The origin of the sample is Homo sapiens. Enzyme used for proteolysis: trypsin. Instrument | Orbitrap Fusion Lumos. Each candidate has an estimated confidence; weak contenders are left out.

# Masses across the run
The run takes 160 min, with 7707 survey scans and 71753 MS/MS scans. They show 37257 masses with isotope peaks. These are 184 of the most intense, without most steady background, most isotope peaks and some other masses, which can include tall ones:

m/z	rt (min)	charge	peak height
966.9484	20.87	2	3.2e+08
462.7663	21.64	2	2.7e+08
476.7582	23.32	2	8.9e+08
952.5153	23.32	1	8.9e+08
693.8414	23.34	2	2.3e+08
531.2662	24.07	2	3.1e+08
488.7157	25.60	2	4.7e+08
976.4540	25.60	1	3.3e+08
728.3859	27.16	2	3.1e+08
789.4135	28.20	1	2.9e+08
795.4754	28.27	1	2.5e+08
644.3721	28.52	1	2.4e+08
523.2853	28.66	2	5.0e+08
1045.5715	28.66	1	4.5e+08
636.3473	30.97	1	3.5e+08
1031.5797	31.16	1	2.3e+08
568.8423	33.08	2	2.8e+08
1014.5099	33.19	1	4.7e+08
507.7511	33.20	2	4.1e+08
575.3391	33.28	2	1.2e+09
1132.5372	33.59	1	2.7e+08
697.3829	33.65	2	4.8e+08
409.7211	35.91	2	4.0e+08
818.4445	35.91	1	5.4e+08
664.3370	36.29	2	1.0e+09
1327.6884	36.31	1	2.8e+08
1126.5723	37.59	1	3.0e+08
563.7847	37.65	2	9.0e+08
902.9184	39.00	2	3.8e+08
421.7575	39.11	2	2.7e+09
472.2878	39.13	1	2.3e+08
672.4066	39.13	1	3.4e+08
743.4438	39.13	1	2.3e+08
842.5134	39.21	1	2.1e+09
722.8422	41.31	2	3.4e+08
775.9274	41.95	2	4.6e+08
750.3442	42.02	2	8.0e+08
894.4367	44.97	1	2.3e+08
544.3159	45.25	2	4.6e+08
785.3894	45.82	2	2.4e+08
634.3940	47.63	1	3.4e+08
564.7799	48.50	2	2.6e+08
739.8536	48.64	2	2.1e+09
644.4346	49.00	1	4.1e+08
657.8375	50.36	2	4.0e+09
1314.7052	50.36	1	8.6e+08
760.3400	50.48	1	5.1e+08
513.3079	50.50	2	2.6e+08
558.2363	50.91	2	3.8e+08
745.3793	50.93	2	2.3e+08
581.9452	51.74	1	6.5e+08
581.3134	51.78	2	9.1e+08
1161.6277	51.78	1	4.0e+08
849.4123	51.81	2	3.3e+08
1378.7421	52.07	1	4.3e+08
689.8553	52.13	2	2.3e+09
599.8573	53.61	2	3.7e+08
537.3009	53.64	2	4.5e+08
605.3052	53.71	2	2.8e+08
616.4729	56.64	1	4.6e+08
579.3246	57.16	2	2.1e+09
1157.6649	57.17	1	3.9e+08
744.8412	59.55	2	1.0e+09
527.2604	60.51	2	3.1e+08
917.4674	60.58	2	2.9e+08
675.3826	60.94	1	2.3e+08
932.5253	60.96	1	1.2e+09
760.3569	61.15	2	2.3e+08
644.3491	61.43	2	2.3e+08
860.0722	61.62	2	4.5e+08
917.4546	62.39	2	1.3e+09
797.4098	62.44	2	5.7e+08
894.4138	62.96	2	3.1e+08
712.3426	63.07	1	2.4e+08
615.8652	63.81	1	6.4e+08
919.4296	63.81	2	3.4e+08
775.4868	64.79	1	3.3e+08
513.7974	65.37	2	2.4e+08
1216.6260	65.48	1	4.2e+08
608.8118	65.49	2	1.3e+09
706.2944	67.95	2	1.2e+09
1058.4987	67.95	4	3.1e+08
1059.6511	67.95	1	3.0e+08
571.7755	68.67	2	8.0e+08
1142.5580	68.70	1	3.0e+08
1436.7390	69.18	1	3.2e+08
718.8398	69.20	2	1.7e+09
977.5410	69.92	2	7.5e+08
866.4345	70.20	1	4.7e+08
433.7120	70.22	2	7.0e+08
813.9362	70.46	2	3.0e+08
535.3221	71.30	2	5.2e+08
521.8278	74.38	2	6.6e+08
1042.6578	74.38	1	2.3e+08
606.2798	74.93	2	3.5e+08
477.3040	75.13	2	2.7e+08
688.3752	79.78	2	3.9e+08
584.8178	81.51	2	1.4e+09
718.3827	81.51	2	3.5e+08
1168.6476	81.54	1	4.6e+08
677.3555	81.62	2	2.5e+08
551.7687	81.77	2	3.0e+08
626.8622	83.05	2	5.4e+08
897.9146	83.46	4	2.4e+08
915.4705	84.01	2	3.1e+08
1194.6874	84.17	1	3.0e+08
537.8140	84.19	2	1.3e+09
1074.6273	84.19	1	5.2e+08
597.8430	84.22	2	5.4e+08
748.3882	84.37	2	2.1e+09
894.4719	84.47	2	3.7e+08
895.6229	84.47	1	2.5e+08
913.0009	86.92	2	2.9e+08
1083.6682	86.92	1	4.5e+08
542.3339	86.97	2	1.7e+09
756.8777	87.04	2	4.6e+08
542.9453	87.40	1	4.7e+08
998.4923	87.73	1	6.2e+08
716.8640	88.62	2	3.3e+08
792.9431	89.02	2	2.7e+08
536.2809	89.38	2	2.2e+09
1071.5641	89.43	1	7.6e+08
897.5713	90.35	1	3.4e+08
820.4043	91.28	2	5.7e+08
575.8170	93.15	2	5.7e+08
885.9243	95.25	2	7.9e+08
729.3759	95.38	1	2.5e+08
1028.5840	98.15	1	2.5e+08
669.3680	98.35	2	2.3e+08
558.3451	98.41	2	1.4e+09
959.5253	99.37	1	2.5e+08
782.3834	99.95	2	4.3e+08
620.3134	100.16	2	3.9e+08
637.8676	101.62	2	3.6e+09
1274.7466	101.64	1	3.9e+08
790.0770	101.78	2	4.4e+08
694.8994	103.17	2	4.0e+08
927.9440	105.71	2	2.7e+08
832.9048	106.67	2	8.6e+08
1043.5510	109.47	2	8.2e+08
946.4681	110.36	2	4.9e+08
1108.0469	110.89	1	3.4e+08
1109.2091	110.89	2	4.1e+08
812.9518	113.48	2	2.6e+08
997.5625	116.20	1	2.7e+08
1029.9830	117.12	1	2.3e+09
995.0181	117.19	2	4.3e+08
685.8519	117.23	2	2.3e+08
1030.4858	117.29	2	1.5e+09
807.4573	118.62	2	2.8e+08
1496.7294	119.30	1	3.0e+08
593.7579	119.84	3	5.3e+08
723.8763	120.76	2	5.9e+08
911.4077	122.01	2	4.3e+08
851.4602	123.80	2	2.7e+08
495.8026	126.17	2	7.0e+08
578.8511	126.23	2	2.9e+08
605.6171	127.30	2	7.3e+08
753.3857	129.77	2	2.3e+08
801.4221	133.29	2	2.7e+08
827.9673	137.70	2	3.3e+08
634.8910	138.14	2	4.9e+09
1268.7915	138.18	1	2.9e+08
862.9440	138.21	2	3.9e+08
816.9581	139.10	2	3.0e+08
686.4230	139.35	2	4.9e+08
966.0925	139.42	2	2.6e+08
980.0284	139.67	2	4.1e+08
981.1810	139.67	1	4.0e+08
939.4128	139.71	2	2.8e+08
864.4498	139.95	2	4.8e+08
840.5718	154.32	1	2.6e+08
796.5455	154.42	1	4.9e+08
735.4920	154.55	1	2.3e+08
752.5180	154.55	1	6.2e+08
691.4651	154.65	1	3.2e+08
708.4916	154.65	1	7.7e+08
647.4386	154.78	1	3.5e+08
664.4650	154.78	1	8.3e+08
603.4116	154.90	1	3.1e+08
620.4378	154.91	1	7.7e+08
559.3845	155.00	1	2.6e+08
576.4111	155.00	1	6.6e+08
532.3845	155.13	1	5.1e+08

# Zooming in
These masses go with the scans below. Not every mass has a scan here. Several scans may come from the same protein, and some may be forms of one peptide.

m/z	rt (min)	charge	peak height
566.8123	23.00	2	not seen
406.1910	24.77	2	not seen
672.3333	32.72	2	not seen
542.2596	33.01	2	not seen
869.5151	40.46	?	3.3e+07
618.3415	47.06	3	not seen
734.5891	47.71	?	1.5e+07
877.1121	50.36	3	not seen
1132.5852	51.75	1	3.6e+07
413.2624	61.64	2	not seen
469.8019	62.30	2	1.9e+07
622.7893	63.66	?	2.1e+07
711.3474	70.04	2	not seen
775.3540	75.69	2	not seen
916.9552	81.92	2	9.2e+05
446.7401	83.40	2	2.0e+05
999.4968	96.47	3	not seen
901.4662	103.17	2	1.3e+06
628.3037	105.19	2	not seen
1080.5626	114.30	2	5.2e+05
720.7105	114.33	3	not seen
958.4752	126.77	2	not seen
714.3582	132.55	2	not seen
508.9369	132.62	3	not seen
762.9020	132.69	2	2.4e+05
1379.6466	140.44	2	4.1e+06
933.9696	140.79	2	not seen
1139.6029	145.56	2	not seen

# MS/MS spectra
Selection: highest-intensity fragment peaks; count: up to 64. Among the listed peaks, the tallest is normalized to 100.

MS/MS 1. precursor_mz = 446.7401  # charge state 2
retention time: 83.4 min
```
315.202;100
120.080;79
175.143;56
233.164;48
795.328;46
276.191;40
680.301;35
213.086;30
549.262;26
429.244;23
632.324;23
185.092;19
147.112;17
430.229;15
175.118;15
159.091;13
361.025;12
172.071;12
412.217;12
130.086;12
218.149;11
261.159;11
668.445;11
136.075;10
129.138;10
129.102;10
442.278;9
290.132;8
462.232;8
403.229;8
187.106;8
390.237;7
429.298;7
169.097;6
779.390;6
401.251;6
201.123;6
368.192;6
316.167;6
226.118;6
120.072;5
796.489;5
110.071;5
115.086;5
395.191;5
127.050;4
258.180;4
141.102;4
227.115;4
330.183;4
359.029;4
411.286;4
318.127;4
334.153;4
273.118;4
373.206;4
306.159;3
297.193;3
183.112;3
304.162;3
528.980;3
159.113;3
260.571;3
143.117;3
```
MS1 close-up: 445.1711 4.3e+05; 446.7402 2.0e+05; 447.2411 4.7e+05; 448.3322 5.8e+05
Candidate: LFWMPAK
Confidence: 0.98
From: Sodium-driven chloride bicarbonate exchanger (SLC4A10, Q6U841)
Identified fragments: 147.11 y1 | 218.15 y2 | 315.20 y3 | 632.32 y5 | 779.39 y6 | 261.16 b2 | 129.10 y1-H2O | 130.09 y1-NH3 | 201.12 y2-NH3 | 297.19 y3-H2O | 233.16 a2 | 120.08 Imm-F | 159.09 Imm-W

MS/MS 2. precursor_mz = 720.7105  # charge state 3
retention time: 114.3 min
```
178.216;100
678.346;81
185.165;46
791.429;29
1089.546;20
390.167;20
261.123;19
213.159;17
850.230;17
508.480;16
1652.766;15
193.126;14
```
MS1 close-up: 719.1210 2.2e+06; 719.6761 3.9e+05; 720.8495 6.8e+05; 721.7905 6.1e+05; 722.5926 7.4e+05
Candidate: LVEDIGHELTYVLPYEAAK
Confidence: 0.60
From: Phospholipid-transporting ATPase ABCA1 (ABCA1, O95477), if the peptide is right
Identified fragments: 678.35 y6 | 791.43 y7 | 213.16 b2 | 1089.55 b10-H2O | 185.17 a2 | 261.12 PY internal | 390.17 PYE internal

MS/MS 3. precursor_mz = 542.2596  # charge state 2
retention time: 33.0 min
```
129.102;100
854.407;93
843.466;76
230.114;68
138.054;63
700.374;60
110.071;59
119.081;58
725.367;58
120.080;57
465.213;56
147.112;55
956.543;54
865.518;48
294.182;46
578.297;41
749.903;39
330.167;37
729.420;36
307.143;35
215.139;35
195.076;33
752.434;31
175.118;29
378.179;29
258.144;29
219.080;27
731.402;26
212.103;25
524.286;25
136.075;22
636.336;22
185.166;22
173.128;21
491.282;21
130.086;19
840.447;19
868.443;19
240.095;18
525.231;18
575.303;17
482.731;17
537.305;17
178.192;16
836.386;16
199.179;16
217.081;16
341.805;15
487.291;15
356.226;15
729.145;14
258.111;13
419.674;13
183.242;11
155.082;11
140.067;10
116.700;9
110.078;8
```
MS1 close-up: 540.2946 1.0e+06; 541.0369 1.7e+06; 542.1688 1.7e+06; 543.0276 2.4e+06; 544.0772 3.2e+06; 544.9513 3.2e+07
Candidate: TQEFLSAC(cam)K
Confidence: 0.99
From: Syntaxin-5 (STX5, Q13190)
Identified fragments: 147.11 y1 | 307.14 y2 | 378.18 y3 | 465.21 y4 | 578.30 y5 | 725.37 y6 | 854.41 y7 | 230.11 b2 | 129.10 y1-H2O | 130.09 y1-NH3 | 482.73 y8-H2O++ | 212.10 b2-H2O | 120.08 Imm-F

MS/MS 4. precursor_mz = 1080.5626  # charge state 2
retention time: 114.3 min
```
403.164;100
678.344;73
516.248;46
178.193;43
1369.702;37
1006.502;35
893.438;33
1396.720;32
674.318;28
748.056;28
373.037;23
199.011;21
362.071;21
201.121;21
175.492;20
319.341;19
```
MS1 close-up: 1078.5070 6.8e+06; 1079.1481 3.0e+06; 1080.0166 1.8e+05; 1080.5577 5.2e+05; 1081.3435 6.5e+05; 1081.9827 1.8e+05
Candidate: LVEDIGHELTYVLPYEAAK
Confidence: 0.90
From: Phospholipid-transporting ATPase ABCA1 (ABCA1, O95477)
Identified fragments: 678.34 y6 | 1396.72 y12 | 893.44 b8 | 1006.50 b9 | 1369.70 b12 | 201.12 y2-NH3

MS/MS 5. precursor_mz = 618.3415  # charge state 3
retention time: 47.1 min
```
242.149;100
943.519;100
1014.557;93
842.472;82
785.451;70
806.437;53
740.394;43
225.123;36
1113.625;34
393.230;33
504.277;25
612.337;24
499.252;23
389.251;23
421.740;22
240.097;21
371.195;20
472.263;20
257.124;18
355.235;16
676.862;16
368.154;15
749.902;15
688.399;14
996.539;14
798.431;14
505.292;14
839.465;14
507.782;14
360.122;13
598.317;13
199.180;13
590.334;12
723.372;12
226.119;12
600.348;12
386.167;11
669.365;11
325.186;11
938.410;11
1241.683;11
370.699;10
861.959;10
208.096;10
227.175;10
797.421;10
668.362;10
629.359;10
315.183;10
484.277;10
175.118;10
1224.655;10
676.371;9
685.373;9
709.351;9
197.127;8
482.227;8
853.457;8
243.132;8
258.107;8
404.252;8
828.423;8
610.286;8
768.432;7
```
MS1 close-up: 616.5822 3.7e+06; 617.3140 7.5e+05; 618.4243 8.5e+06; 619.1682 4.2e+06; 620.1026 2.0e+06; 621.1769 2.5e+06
Candidate: LQLEQQVATGPALDNKK
Confidence: 0.99
From: Plexin-B2 (PLXNB2, O15031)
Identified fragments: 389.25 y3 | 504.28 y4 | 688.40 y6 | 785.45 y7 | 393.23 y7++ | 842.47 y8 | 421.74 y8++ | 943.52 y9 | 472.26 y9++ | 1014.56 y10 | 507.78 y10++ | 1113.63 y11 | 1241.68 y12 | 685.37 y13++ | 749.90 y14++ | 806.44 y15++ | 242.15 b2 | 355.24 b3 | 484.28 b4 | 612.34 b5 | 740.39 b6 | 839.47 b7 | 996.54 y10-H2O | 1224.66 y12-NH3 | 676.37 y13-H2O++ | 676.86 y13-NH3++ | 861.96 y16-NH3++ | 225.12 b2-NH3 | 723.37 b6-NH3 | 226.12 GPA internal | 240.10 EQ-H2O internal | 243.13 LE internal | 257.12 QQ internal | 258.11 EQ internal | 368.15 EQQ-H2O internal | 371.20 QLE internal | 386.17 EQQ internal | 499.25 QLEQ internal

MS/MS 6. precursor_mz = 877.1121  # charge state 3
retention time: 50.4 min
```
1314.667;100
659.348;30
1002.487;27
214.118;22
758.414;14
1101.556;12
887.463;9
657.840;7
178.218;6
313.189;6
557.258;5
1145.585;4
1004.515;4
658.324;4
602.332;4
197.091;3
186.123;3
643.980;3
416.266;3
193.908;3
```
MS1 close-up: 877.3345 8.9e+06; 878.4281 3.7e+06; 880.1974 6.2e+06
Candidate: no confident match

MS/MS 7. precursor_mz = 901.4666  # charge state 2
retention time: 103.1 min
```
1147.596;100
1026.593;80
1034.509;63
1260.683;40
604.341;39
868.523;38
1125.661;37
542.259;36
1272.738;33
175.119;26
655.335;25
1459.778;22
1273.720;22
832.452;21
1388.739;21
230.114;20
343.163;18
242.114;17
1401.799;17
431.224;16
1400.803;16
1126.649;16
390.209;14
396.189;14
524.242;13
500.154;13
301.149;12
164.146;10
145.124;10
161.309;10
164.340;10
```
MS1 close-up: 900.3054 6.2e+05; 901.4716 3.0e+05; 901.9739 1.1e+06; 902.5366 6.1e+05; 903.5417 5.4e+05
Candidate: PGSTAQILSDLDLTSQR
Confidence: 0.99
From: Plexin-B2 (PLXNB2, O15031)
Identified fragments: 175.12 y1 | 390.21 y3 | 604.34 y5 | 832.45 y7 | 1034.51 y9 | 1147.60 y10 | 1260.68 y11 | 1388.74 y12 | 1459.78 y13 | 242.11 b3 | 343.16 b4 | 542.26 b6 | 655.34 b7 | 396.19 b5-H2O | 524.24 b6-H2O | 301.15 TAQ internal

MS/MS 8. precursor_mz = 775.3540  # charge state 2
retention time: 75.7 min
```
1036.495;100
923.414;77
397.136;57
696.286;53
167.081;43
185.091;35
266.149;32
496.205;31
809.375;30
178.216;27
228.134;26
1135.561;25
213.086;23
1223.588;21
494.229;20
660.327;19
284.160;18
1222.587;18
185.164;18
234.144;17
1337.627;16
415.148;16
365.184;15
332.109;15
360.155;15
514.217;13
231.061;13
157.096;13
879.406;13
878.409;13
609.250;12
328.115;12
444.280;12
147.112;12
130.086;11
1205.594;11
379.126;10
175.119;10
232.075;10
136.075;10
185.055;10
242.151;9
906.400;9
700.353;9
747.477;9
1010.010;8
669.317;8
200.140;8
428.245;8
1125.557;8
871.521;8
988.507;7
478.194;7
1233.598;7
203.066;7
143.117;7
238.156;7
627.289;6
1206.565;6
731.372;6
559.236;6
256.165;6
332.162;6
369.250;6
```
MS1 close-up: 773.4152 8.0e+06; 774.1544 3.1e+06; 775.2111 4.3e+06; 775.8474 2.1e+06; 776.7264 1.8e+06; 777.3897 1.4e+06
Candidate: DDPSVINISDEMSK
Confidence: 0.99
From: Sodium-driven chloride bicarbonate exchanger (SLC4A10, Q6U841)
Identified fragments: 147.11 y1 | 234.14 y2 | 365.18 y3 | 494.23 y4 | 609.25 y5 | 696.29 y6 | 809.38 y7 | 923.41 y8 | 1036.50 y9 | 1135.56 y10 | 1222.59 y11 | 660.33 y12++ | 231.06 b2 | 328.12 b3 | 415.15 b4 | 514.22 b5 | 627.29 b6 | 130.09 y1-NH3 | 397.14 b4-H2O | 496.21 b5-H2O | 203.07 a2 | 157.10 PS-CO internal | 167.08 PS-H2O internal | 185.09 PS internal | 200.14 IN-CO internal | 213.09 DP internal | 228.13 IN internal | 266.15 PSV-H2O internal | 284.16 PSV internal | 332.11 SDE internal | 1223.59 y11 isotope

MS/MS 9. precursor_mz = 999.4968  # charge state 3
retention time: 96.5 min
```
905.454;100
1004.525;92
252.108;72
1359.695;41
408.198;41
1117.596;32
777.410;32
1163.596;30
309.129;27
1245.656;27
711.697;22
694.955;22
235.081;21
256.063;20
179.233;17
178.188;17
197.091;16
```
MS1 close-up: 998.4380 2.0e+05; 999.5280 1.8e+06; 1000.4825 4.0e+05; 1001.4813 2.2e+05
Candidate: no reliable match

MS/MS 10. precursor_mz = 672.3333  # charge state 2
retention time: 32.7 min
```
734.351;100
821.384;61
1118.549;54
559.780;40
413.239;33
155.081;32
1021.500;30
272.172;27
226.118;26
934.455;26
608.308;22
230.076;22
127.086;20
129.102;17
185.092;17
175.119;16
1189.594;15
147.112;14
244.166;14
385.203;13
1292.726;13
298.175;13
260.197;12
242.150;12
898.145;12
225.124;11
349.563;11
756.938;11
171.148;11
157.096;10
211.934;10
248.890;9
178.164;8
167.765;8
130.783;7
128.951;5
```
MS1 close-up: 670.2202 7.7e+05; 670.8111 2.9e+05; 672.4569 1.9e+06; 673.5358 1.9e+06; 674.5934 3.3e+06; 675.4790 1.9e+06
Candidate: GPAPSLSPGSSC(cam)VK
Confidence: 0.99
From: Tetraspanin-10 (TSPAN10, Q9H1Z9)
Identified fragments: 147.11 y1 | 734.35 y7 | 821.38 y8 | 934.46 y9 | 1021.50 y10 | 1118.55 y11 | 559.78 y11++ | 1189.59 y12 | 155.08 b2 | 226.12 b3 | 129.10 y1-H2O | 127.09 a2 | 157.10 PS-CO internal | 185.09 PS internal | 298.18 PSL internal

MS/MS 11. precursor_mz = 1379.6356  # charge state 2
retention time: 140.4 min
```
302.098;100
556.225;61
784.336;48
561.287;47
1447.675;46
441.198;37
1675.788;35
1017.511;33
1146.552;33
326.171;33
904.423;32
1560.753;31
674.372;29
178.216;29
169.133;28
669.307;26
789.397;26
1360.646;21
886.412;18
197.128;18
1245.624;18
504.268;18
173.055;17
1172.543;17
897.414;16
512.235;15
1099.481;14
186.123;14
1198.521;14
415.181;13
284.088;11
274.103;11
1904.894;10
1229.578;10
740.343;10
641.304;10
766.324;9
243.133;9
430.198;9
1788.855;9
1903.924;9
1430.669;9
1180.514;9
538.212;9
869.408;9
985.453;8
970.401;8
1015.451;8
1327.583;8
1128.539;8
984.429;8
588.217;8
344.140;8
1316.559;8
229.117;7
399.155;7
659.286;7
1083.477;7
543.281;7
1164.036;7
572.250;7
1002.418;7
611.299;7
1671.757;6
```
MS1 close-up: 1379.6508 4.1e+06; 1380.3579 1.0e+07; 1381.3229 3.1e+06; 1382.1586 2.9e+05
Candidate: DGELPVEDDIDLSDVELDDLGKDEL
Confidence: 0.99
From: Protein disulfide-isomerase A6 (PDIA6, Q15084)
Identified fragments: 504.27 y4 | 561.29 y5 | 674.37 y6 | 789.40 y7 | 904.42 y8 | 1017.51 y9 | 1146.55 y10 | 1245.62 y11 | 1360.65 y12 | 1447.68 y13 | 1560.75 y14 | 1675.79 y15 | 1788.86 y16 | 1903.92 y17 | 1172.54 y21++ | 173.06 b2 | 302.10 b3 | 415.18 b4 | 512.24 b5 | 611.30 b6 | 740.34 b7 | 970.40 b9 | 1083.48 b10 | 1198.52 b11 | 243.13 y2-H2O | 543.28 y5-H2O | 886.41 y8-H2O | 1128.54 y10-H2O | 1430.67 y13-NH3 | 1164.04 y21-NH3++ | 284.09 b3-H2O | 1180.51 b11-H2O | 274.10 a3 | 169.13 PV-CO internal | 186.12 GK internal | 197.13 PV internal | 229.12 VE internal | 326.17 PVE internal | 441.20 PVED internal | 556.23 PVEDD internal | 669.31 PVEDDI internal

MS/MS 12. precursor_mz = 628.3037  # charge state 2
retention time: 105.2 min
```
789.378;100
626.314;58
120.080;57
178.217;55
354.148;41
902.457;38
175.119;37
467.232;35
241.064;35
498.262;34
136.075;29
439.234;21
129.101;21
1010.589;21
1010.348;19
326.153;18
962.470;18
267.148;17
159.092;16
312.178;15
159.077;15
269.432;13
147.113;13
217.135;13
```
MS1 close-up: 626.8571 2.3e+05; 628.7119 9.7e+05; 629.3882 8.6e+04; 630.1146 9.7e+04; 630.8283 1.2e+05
Candidate: C(pyrocam)PLLYQWHR
Confidence: 0.75
From: LanC-like protein 2 (LANCL2, Q9NS86), if the peptide is right
Identified fragments: 175.12 y1 | 312.18 y2 | 498.26 y3 | 626.31 y4 | 789.38 y5 | 902.46 y6 | 241.06 b2 | 354.15 b3 | 467.23 b4 | 326.15 a3 | 439.23 a4 | 136.08 Imm-Y | 159.09 Imm-W

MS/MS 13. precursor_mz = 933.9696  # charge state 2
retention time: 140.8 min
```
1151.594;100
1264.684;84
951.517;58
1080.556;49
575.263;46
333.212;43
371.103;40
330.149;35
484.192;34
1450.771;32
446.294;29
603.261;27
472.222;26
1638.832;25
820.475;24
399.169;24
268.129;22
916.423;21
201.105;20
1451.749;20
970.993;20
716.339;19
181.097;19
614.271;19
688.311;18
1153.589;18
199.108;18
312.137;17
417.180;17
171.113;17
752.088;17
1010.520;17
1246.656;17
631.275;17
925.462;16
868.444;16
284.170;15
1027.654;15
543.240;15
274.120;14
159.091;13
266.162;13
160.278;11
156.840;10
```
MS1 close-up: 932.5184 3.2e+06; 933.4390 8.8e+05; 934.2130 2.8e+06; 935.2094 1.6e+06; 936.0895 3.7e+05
Candidate: MPTSWLAEMTSSVISVK
Confidence: 0.99
From: Coxsackievirus and adenovirus receptor (CXADR, P78310)
Identified fragments: 333.21 y3 | 446.29 y4 | 820.48 y8 | 951.52 y9 | 1080.56 y10 | 1151.59 y11 | 1264.68 y12 | 1450.77 y13 | 1638.83 y15 | 868.44 y16++ | 330.15 b3 | 417.18 b4 | 603.26 b5 | 716.34 b6 | 916.42 b8 | 1246.66 y12-H2O | 312.14 b3-H2O | 399.17 b4-H2O | 201.11 a2 | 575.26 a5 | 925.46 p-NH3++ | 171.11 PT-CO internal | 181.10 PT-H2O internal | 199.11 PT internal | 274.12 SW internal | 159.09 Imm-W

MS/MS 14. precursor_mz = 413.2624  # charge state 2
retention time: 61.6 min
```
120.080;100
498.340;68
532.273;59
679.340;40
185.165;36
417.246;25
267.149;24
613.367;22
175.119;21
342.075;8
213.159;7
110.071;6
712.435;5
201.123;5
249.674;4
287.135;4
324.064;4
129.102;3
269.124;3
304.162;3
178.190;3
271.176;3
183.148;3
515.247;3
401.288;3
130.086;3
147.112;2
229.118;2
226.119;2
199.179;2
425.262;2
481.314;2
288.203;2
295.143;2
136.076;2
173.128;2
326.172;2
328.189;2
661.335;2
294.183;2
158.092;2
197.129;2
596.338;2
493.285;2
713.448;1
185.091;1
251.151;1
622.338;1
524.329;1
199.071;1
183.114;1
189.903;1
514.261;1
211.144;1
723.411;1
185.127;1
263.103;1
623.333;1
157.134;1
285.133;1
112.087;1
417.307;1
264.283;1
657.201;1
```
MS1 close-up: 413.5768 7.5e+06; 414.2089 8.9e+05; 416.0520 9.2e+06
Candidate: LVDPILR
Confidence: 0.70
Runners-up: LVDPLIR (prob. 0.30)
I/L variants: identical fragment masses.
From: Solute carrier family 15 member 4 (SLC15A4, Q8N697) (or a close relative)
Identified fragments (first sequence): 175.12 y1 | 288.20 y2 | 401.29 y3 | 498.34 y4 | 249.67 y4++ | 613.37 y5 | 712.44 y6 | 213.16 b2 | 328.19 b3 | 158.09 y1-NH3 | 271.18 y2-NH3 | 481.31 y4-NH3 | 596.34 y5-NH3 | 185.17 a2 | 326.17 DPI internal | 112.09 Imm-R-NH3

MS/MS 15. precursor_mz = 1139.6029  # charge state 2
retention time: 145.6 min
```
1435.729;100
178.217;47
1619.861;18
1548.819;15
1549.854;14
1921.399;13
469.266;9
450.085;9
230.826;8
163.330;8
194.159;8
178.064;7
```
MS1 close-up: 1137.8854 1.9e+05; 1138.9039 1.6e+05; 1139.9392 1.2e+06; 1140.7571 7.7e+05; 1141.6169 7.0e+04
Candidate: NGFLNLALPFFGFSEPLAAPR
Confidence: 0.60
From: Ubiquitin-like modifier-activating enzyme 1 (UBA1, P22314), if the peptide is right
Identified fragments: 1435.73 y13 | 1548.82 y14 | 1619.86 y15

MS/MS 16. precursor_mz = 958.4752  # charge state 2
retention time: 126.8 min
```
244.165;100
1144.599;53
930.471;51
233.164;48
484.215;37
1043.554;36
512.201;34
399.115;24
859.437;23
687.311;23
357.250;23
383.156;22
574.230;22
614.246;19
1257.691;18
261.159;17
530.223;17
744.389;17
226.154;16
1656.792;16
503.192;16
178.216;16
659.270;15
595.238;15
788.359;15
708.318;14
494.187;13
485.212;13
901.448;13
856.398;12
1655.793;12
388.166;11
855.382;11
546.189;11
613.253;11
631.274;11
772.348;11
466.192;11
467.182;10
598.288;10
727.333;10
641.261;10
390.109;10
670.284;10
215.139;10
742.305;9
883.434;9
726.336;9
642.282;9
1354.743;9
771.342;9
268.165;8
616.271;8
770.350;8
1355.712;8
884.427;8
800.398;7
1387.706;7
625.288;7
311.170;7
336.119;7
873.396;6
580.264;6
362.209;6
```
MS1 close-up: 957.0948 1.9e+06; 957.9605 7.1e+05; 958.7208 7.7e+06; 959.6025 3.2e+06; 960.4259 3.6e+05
Candidate: FLDGN(-nh3)ELTLADC(cam)NLLPK
Confidence: 0.70
From: Chloride intracellular channel protein 1 (CLIC1, O00299), if the peptide is right
Identified fragments: 244.17 y2 | 357.25 y3 | 859.44 y7 | 930.47 y8 | 1043.55 y9 | 1144.60 y10 | 1257.69 y11 | 1655.79 y15 | 261.16 b2 | 530.22 b5 | 659.27 b6 | 772.35 b7 | 873.40 b8 | 226.15 y2-H2O | 641.26 b6-H2O | 855.38 b8-H2O | 233.16 a2 | 631.27 a6 | 215.14 LT internal | 383.16 LDGN(-nh3) internal | 388.17 C(cam)NL internal | 390.11 DC(cam)N internal | 399.12 DGN(-nh3)E internal | 503.19 DC(cam)NL internal | 1656.79 y15 isotope

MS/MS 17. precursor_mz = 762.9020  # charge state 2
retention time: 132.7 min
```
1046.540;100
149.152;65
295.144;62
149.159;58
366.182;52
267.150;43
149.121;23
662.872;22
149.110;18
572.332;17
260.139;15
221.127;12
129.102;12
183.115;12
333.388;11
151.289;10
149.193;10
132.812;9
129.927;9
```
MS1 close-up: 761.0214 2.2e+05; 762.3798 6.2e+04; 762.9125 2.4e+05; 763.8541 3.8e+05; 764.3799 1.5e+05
Candidate: FFALPYVDHFLR
Confidence: 0.90
From: Large ribosomal subunit protein uL29m (MRPL47, Q9HD33)
Identified fragments: 572.33 y4 | 1046.54 y8 | 295.14 b2 | 366.18 b3 | 267.15 a2

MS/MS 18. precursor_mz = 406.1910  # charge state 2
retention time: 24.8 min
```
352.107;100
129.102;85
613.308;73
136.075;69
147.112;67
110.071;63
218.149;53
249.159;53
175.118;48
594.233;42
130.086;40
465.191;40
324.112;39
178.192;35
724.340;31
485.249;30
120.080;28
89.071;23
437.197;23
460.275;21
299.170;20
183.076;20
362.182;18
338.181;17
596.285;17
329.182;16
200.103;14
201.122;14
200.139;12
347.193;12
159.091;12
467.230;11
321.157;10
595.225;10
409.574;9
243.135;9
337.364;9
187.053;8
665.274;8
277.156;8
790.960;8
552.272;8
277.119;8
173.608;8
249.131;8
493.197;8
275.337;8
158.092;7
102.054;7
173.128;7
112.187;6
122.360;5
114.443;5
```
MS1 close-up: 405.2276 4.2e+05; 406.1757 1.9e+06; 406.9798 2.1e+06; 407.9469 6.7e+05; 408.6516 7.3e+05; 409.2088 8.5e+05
Candidate: C(pyrocam)AHIEAK
Confidence: 0.75
From: Nucleosome assembly protein 1-like 4 (NAP1L4, Q99733), if the peptide is right
Identified fragments: 147.11 y1 | 218.15 y2 | 347.19 y3 | 460.28 y4 | 299.17 y5++ | 352.11 b3 | 465.19 b4 | 594.23 b5 | 665.27 b6 | 129.10 y1-H2O | 130.09 y1-NH3 | 200.14 y2-H2O | 201.12 y2-NH3 | 329.18 y3-H2O | 187.05 a2 | 324.11 a3 | 437.20 a4 | 243.14 IE internal | 102.05 Imm-E | 110.07 Imm-H

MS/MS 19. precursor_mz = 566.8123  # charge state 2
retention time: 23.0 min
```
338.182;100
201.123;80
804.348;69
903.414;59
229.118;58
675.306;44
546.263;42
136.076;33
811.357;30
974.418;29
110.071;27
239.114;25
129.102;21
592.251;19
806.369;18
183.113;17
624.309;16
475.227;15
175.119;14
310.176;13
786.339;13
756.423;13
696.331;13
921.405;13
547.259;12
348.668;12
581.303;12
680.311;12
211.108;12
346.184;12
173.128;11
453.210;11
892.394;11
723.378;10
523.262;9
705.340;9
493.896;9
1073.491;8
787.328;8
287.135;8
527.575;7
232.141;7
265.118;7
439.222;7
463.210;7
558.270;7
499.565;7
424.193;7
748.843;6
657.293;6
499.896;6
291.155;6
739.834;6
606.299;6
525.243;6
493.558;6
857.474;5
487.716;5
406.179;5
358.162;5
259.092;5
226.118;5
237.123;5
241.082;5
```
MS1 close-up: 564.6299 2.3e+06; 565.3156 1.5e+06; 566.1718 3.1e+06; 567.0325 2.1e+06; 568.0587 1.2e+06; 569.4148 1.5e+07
Candidate: no confident match

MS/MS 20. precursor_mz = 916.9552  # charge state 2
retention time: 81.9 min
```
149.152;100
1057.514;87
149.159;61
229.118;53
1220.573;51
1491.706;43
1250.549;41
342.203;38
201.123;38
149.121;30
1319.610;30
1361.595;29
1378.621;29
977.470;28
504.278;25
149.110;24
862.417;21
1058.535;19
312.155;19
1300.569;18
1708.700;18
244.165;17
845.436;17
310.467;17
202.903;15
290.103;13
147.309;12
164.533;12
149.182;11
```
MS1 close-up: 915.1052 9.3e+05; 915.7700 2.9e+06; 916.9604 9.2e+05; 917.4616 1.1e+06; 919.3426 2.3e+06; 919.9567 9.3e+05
Candidate: DLILQC(cam)LDDKDESIR
Confidence: 0.99
From: AP-3 complex subunit delta-1 (AP3D1, O14617)
Identified fragments: 504.28 y4 | 862.42 y7 | 977.47 y8 | 1250.55 y10 | 1378.62 y11 | 1491.71 y12 | 229.12 b2 | 342.20 b3 | 1361.60 y11-NH3 | 201.12 a2

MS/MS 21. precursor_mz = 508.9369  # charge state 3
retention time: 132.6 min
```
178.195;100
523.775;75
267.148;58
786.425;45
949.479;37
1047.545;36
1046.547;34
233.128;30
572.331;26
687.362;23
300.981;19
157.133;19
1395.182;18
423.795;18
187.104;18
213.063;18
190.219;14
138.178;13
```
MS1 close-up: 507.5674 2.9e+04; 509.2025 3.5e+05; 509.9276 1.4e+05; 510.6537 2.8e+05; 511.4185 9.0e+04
Candidate: FFALPYVDHFLR
Confidence: 0.90
From: Large ribosomal subunit protein uL29m (MRPL47, Q9HD33)
Identified fragments: 572.33 y4 | 687.36 y5 | 786.43 y6 | 949.48 y7 | 1046.55 y8 | 523.78 y8++ | 267.15 a2 | 1047.55 y8 isotope

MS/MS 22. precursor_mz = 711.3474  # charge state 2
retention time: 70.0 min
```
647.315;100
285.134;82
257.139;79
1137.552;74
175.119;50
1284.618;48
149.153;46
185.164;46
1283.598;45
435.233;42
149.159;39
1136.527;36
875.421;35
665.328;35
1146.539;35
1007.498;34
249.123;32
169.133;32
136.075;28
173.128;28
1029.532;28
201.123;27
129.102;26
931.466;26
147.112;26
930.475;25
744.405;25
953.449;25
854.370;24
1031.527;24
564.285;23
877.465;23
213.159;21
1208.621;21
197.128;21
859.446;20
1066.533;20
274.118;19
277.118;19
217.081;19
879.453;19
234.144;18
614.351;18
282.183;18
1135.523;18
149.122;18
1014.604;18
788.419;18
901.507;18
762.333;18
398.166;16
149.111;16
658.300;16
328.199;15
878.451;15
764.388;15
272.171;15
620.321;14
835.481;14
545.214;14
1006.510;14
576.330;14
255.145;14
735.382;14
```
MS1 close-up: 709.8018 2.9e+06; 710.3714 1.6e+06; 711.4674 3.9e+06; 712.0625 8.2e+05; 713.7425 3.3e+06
Candidate: HFMELVTC(cam)GLSK
Confidence: 0.99
From: Small ribosomal subunit protein mS31 (MRPS31, Q92665)
Identified fragments: 147.11 y1 | 234.14 y2 | 564.29 y5 | 665.33 y6 | 764.39 y7 | 877.47 y8 | 1006.51 y9 | 1137.55 y10 | 1284.62 y11 | 285.13 b2 | 545.21 b4 | 658.30 b5 | 129.10 y1-H2O | 647.32 y6-H2O | 398.17 b3-H2O | 257.14 a2

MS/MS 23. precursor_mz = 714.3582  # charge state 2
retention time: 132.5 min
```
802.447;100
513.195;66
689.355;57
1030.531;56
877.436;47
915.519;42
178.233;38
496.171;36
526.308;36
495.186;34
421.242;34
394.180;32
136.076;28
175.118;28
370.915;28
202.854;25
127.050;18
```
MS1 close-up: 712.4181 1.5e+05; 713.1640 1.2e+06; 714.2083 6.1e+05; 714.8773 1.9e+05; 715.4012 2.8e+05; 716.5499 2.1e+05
Candidate: (pyro)-QNTADILQDLTGR
Confidence: 0.90
From: Phospholipid-transporting ATPase ABCA1 (ABCA1, O95477)
Identified fragments: 175.12 y1 | 689.36 y6 | 802.45 y7 | 915.52 y8 | 513.20 b5 | 495.19 b5-H2O | 496.17 b5-NH3

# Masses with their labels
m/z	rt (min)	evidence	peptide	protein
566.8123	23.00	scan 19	no label	-
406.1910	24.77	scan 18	C(pyrocam)AHIEAK (uncertain)	NAP1L4, if the peptide is right
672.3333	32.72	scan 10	GPAPSLSPGSSC(cam)VK	TSPAN10
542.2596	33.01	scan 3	TQEFLSAC(cam)K	STX5
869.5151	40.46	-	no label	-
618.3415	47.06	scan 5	LQLEQQVATGPALDNKK	PLXNB2
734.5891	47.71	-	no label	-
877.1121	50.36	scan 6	no label	-
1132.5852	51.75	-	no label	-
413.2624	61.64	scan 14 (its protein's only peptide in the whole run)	LVDPILR (I or L uncertain)	SLC15A4 (or a close relative) (rests on one peptide)
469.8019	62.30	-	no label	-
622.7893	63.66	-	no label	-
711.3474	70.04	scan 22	HFMELVTC(cam)GLSK	MRPS31
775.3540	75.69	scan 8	DDPSVINISDEMSK	SLC4A10
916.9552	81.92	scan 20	DLILQC(cam)LDDKDESIR	AP3D1
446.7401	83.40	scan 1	LFWMPAK	SLC4A10
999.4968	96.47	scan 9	no label	-
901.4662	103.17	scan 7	PGSTAQILSDLDLTSQR	PLXNB2
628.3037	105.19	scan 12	C(pyrocam)PLLYQWHR (uncertain)	LANCL2, if the peptide is right
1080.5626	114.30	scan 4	LVEDIGHELTYVLPYEAAK	ABCA1
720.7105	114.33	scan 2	LVEDIGHELTYVLPYEAAK (uncertain)	ABCA1, if the peptide is right
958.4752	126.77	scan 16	FLDGN(-nh3)ELTLADC(cam)NLLPK (uncertain)	CLIC1, if the peptide is right
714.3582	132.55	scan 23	(pyro)-QNTADILQDLTGR	ABCA1
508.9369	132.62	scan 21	FFALPYVDHFLR	MRPL47
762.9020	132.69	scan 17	FFALPYVDHFLR	MRPL47
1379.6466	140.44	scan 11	DGELPVEDDIDLSDVELDDLGKDEL	PDIA6
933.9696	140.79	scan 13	MPTSWLAEMTSSVISVK	CXADR
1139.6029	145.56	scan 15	NGFLNLALPFFGFSEPLAAPR (uncertain)	UBA1, if the peptide is right

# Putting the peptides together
- Scans 1 and 8: 2 peptides of Sodium-driven chloride bicarbonate exchanger (SLC4A10, Q6U841). These scans cover residues 961-967 and 1077-1090 of its 1118 residues.
- Scans 4 and 23: 2 peptides of Phospholipid-transporting ATPase ABCA1 (ABCA1, O95477). These scans cover residues 1196-1214 and 1491-1503 of its 2261 residues. Scan 2 may belong here too.
- Scans 5 and 7: 2 peptides of Plexin-B2 (PLXNB2, O15031). These scans cover residues 61-77 and 1519-1535 of its 1838 residues.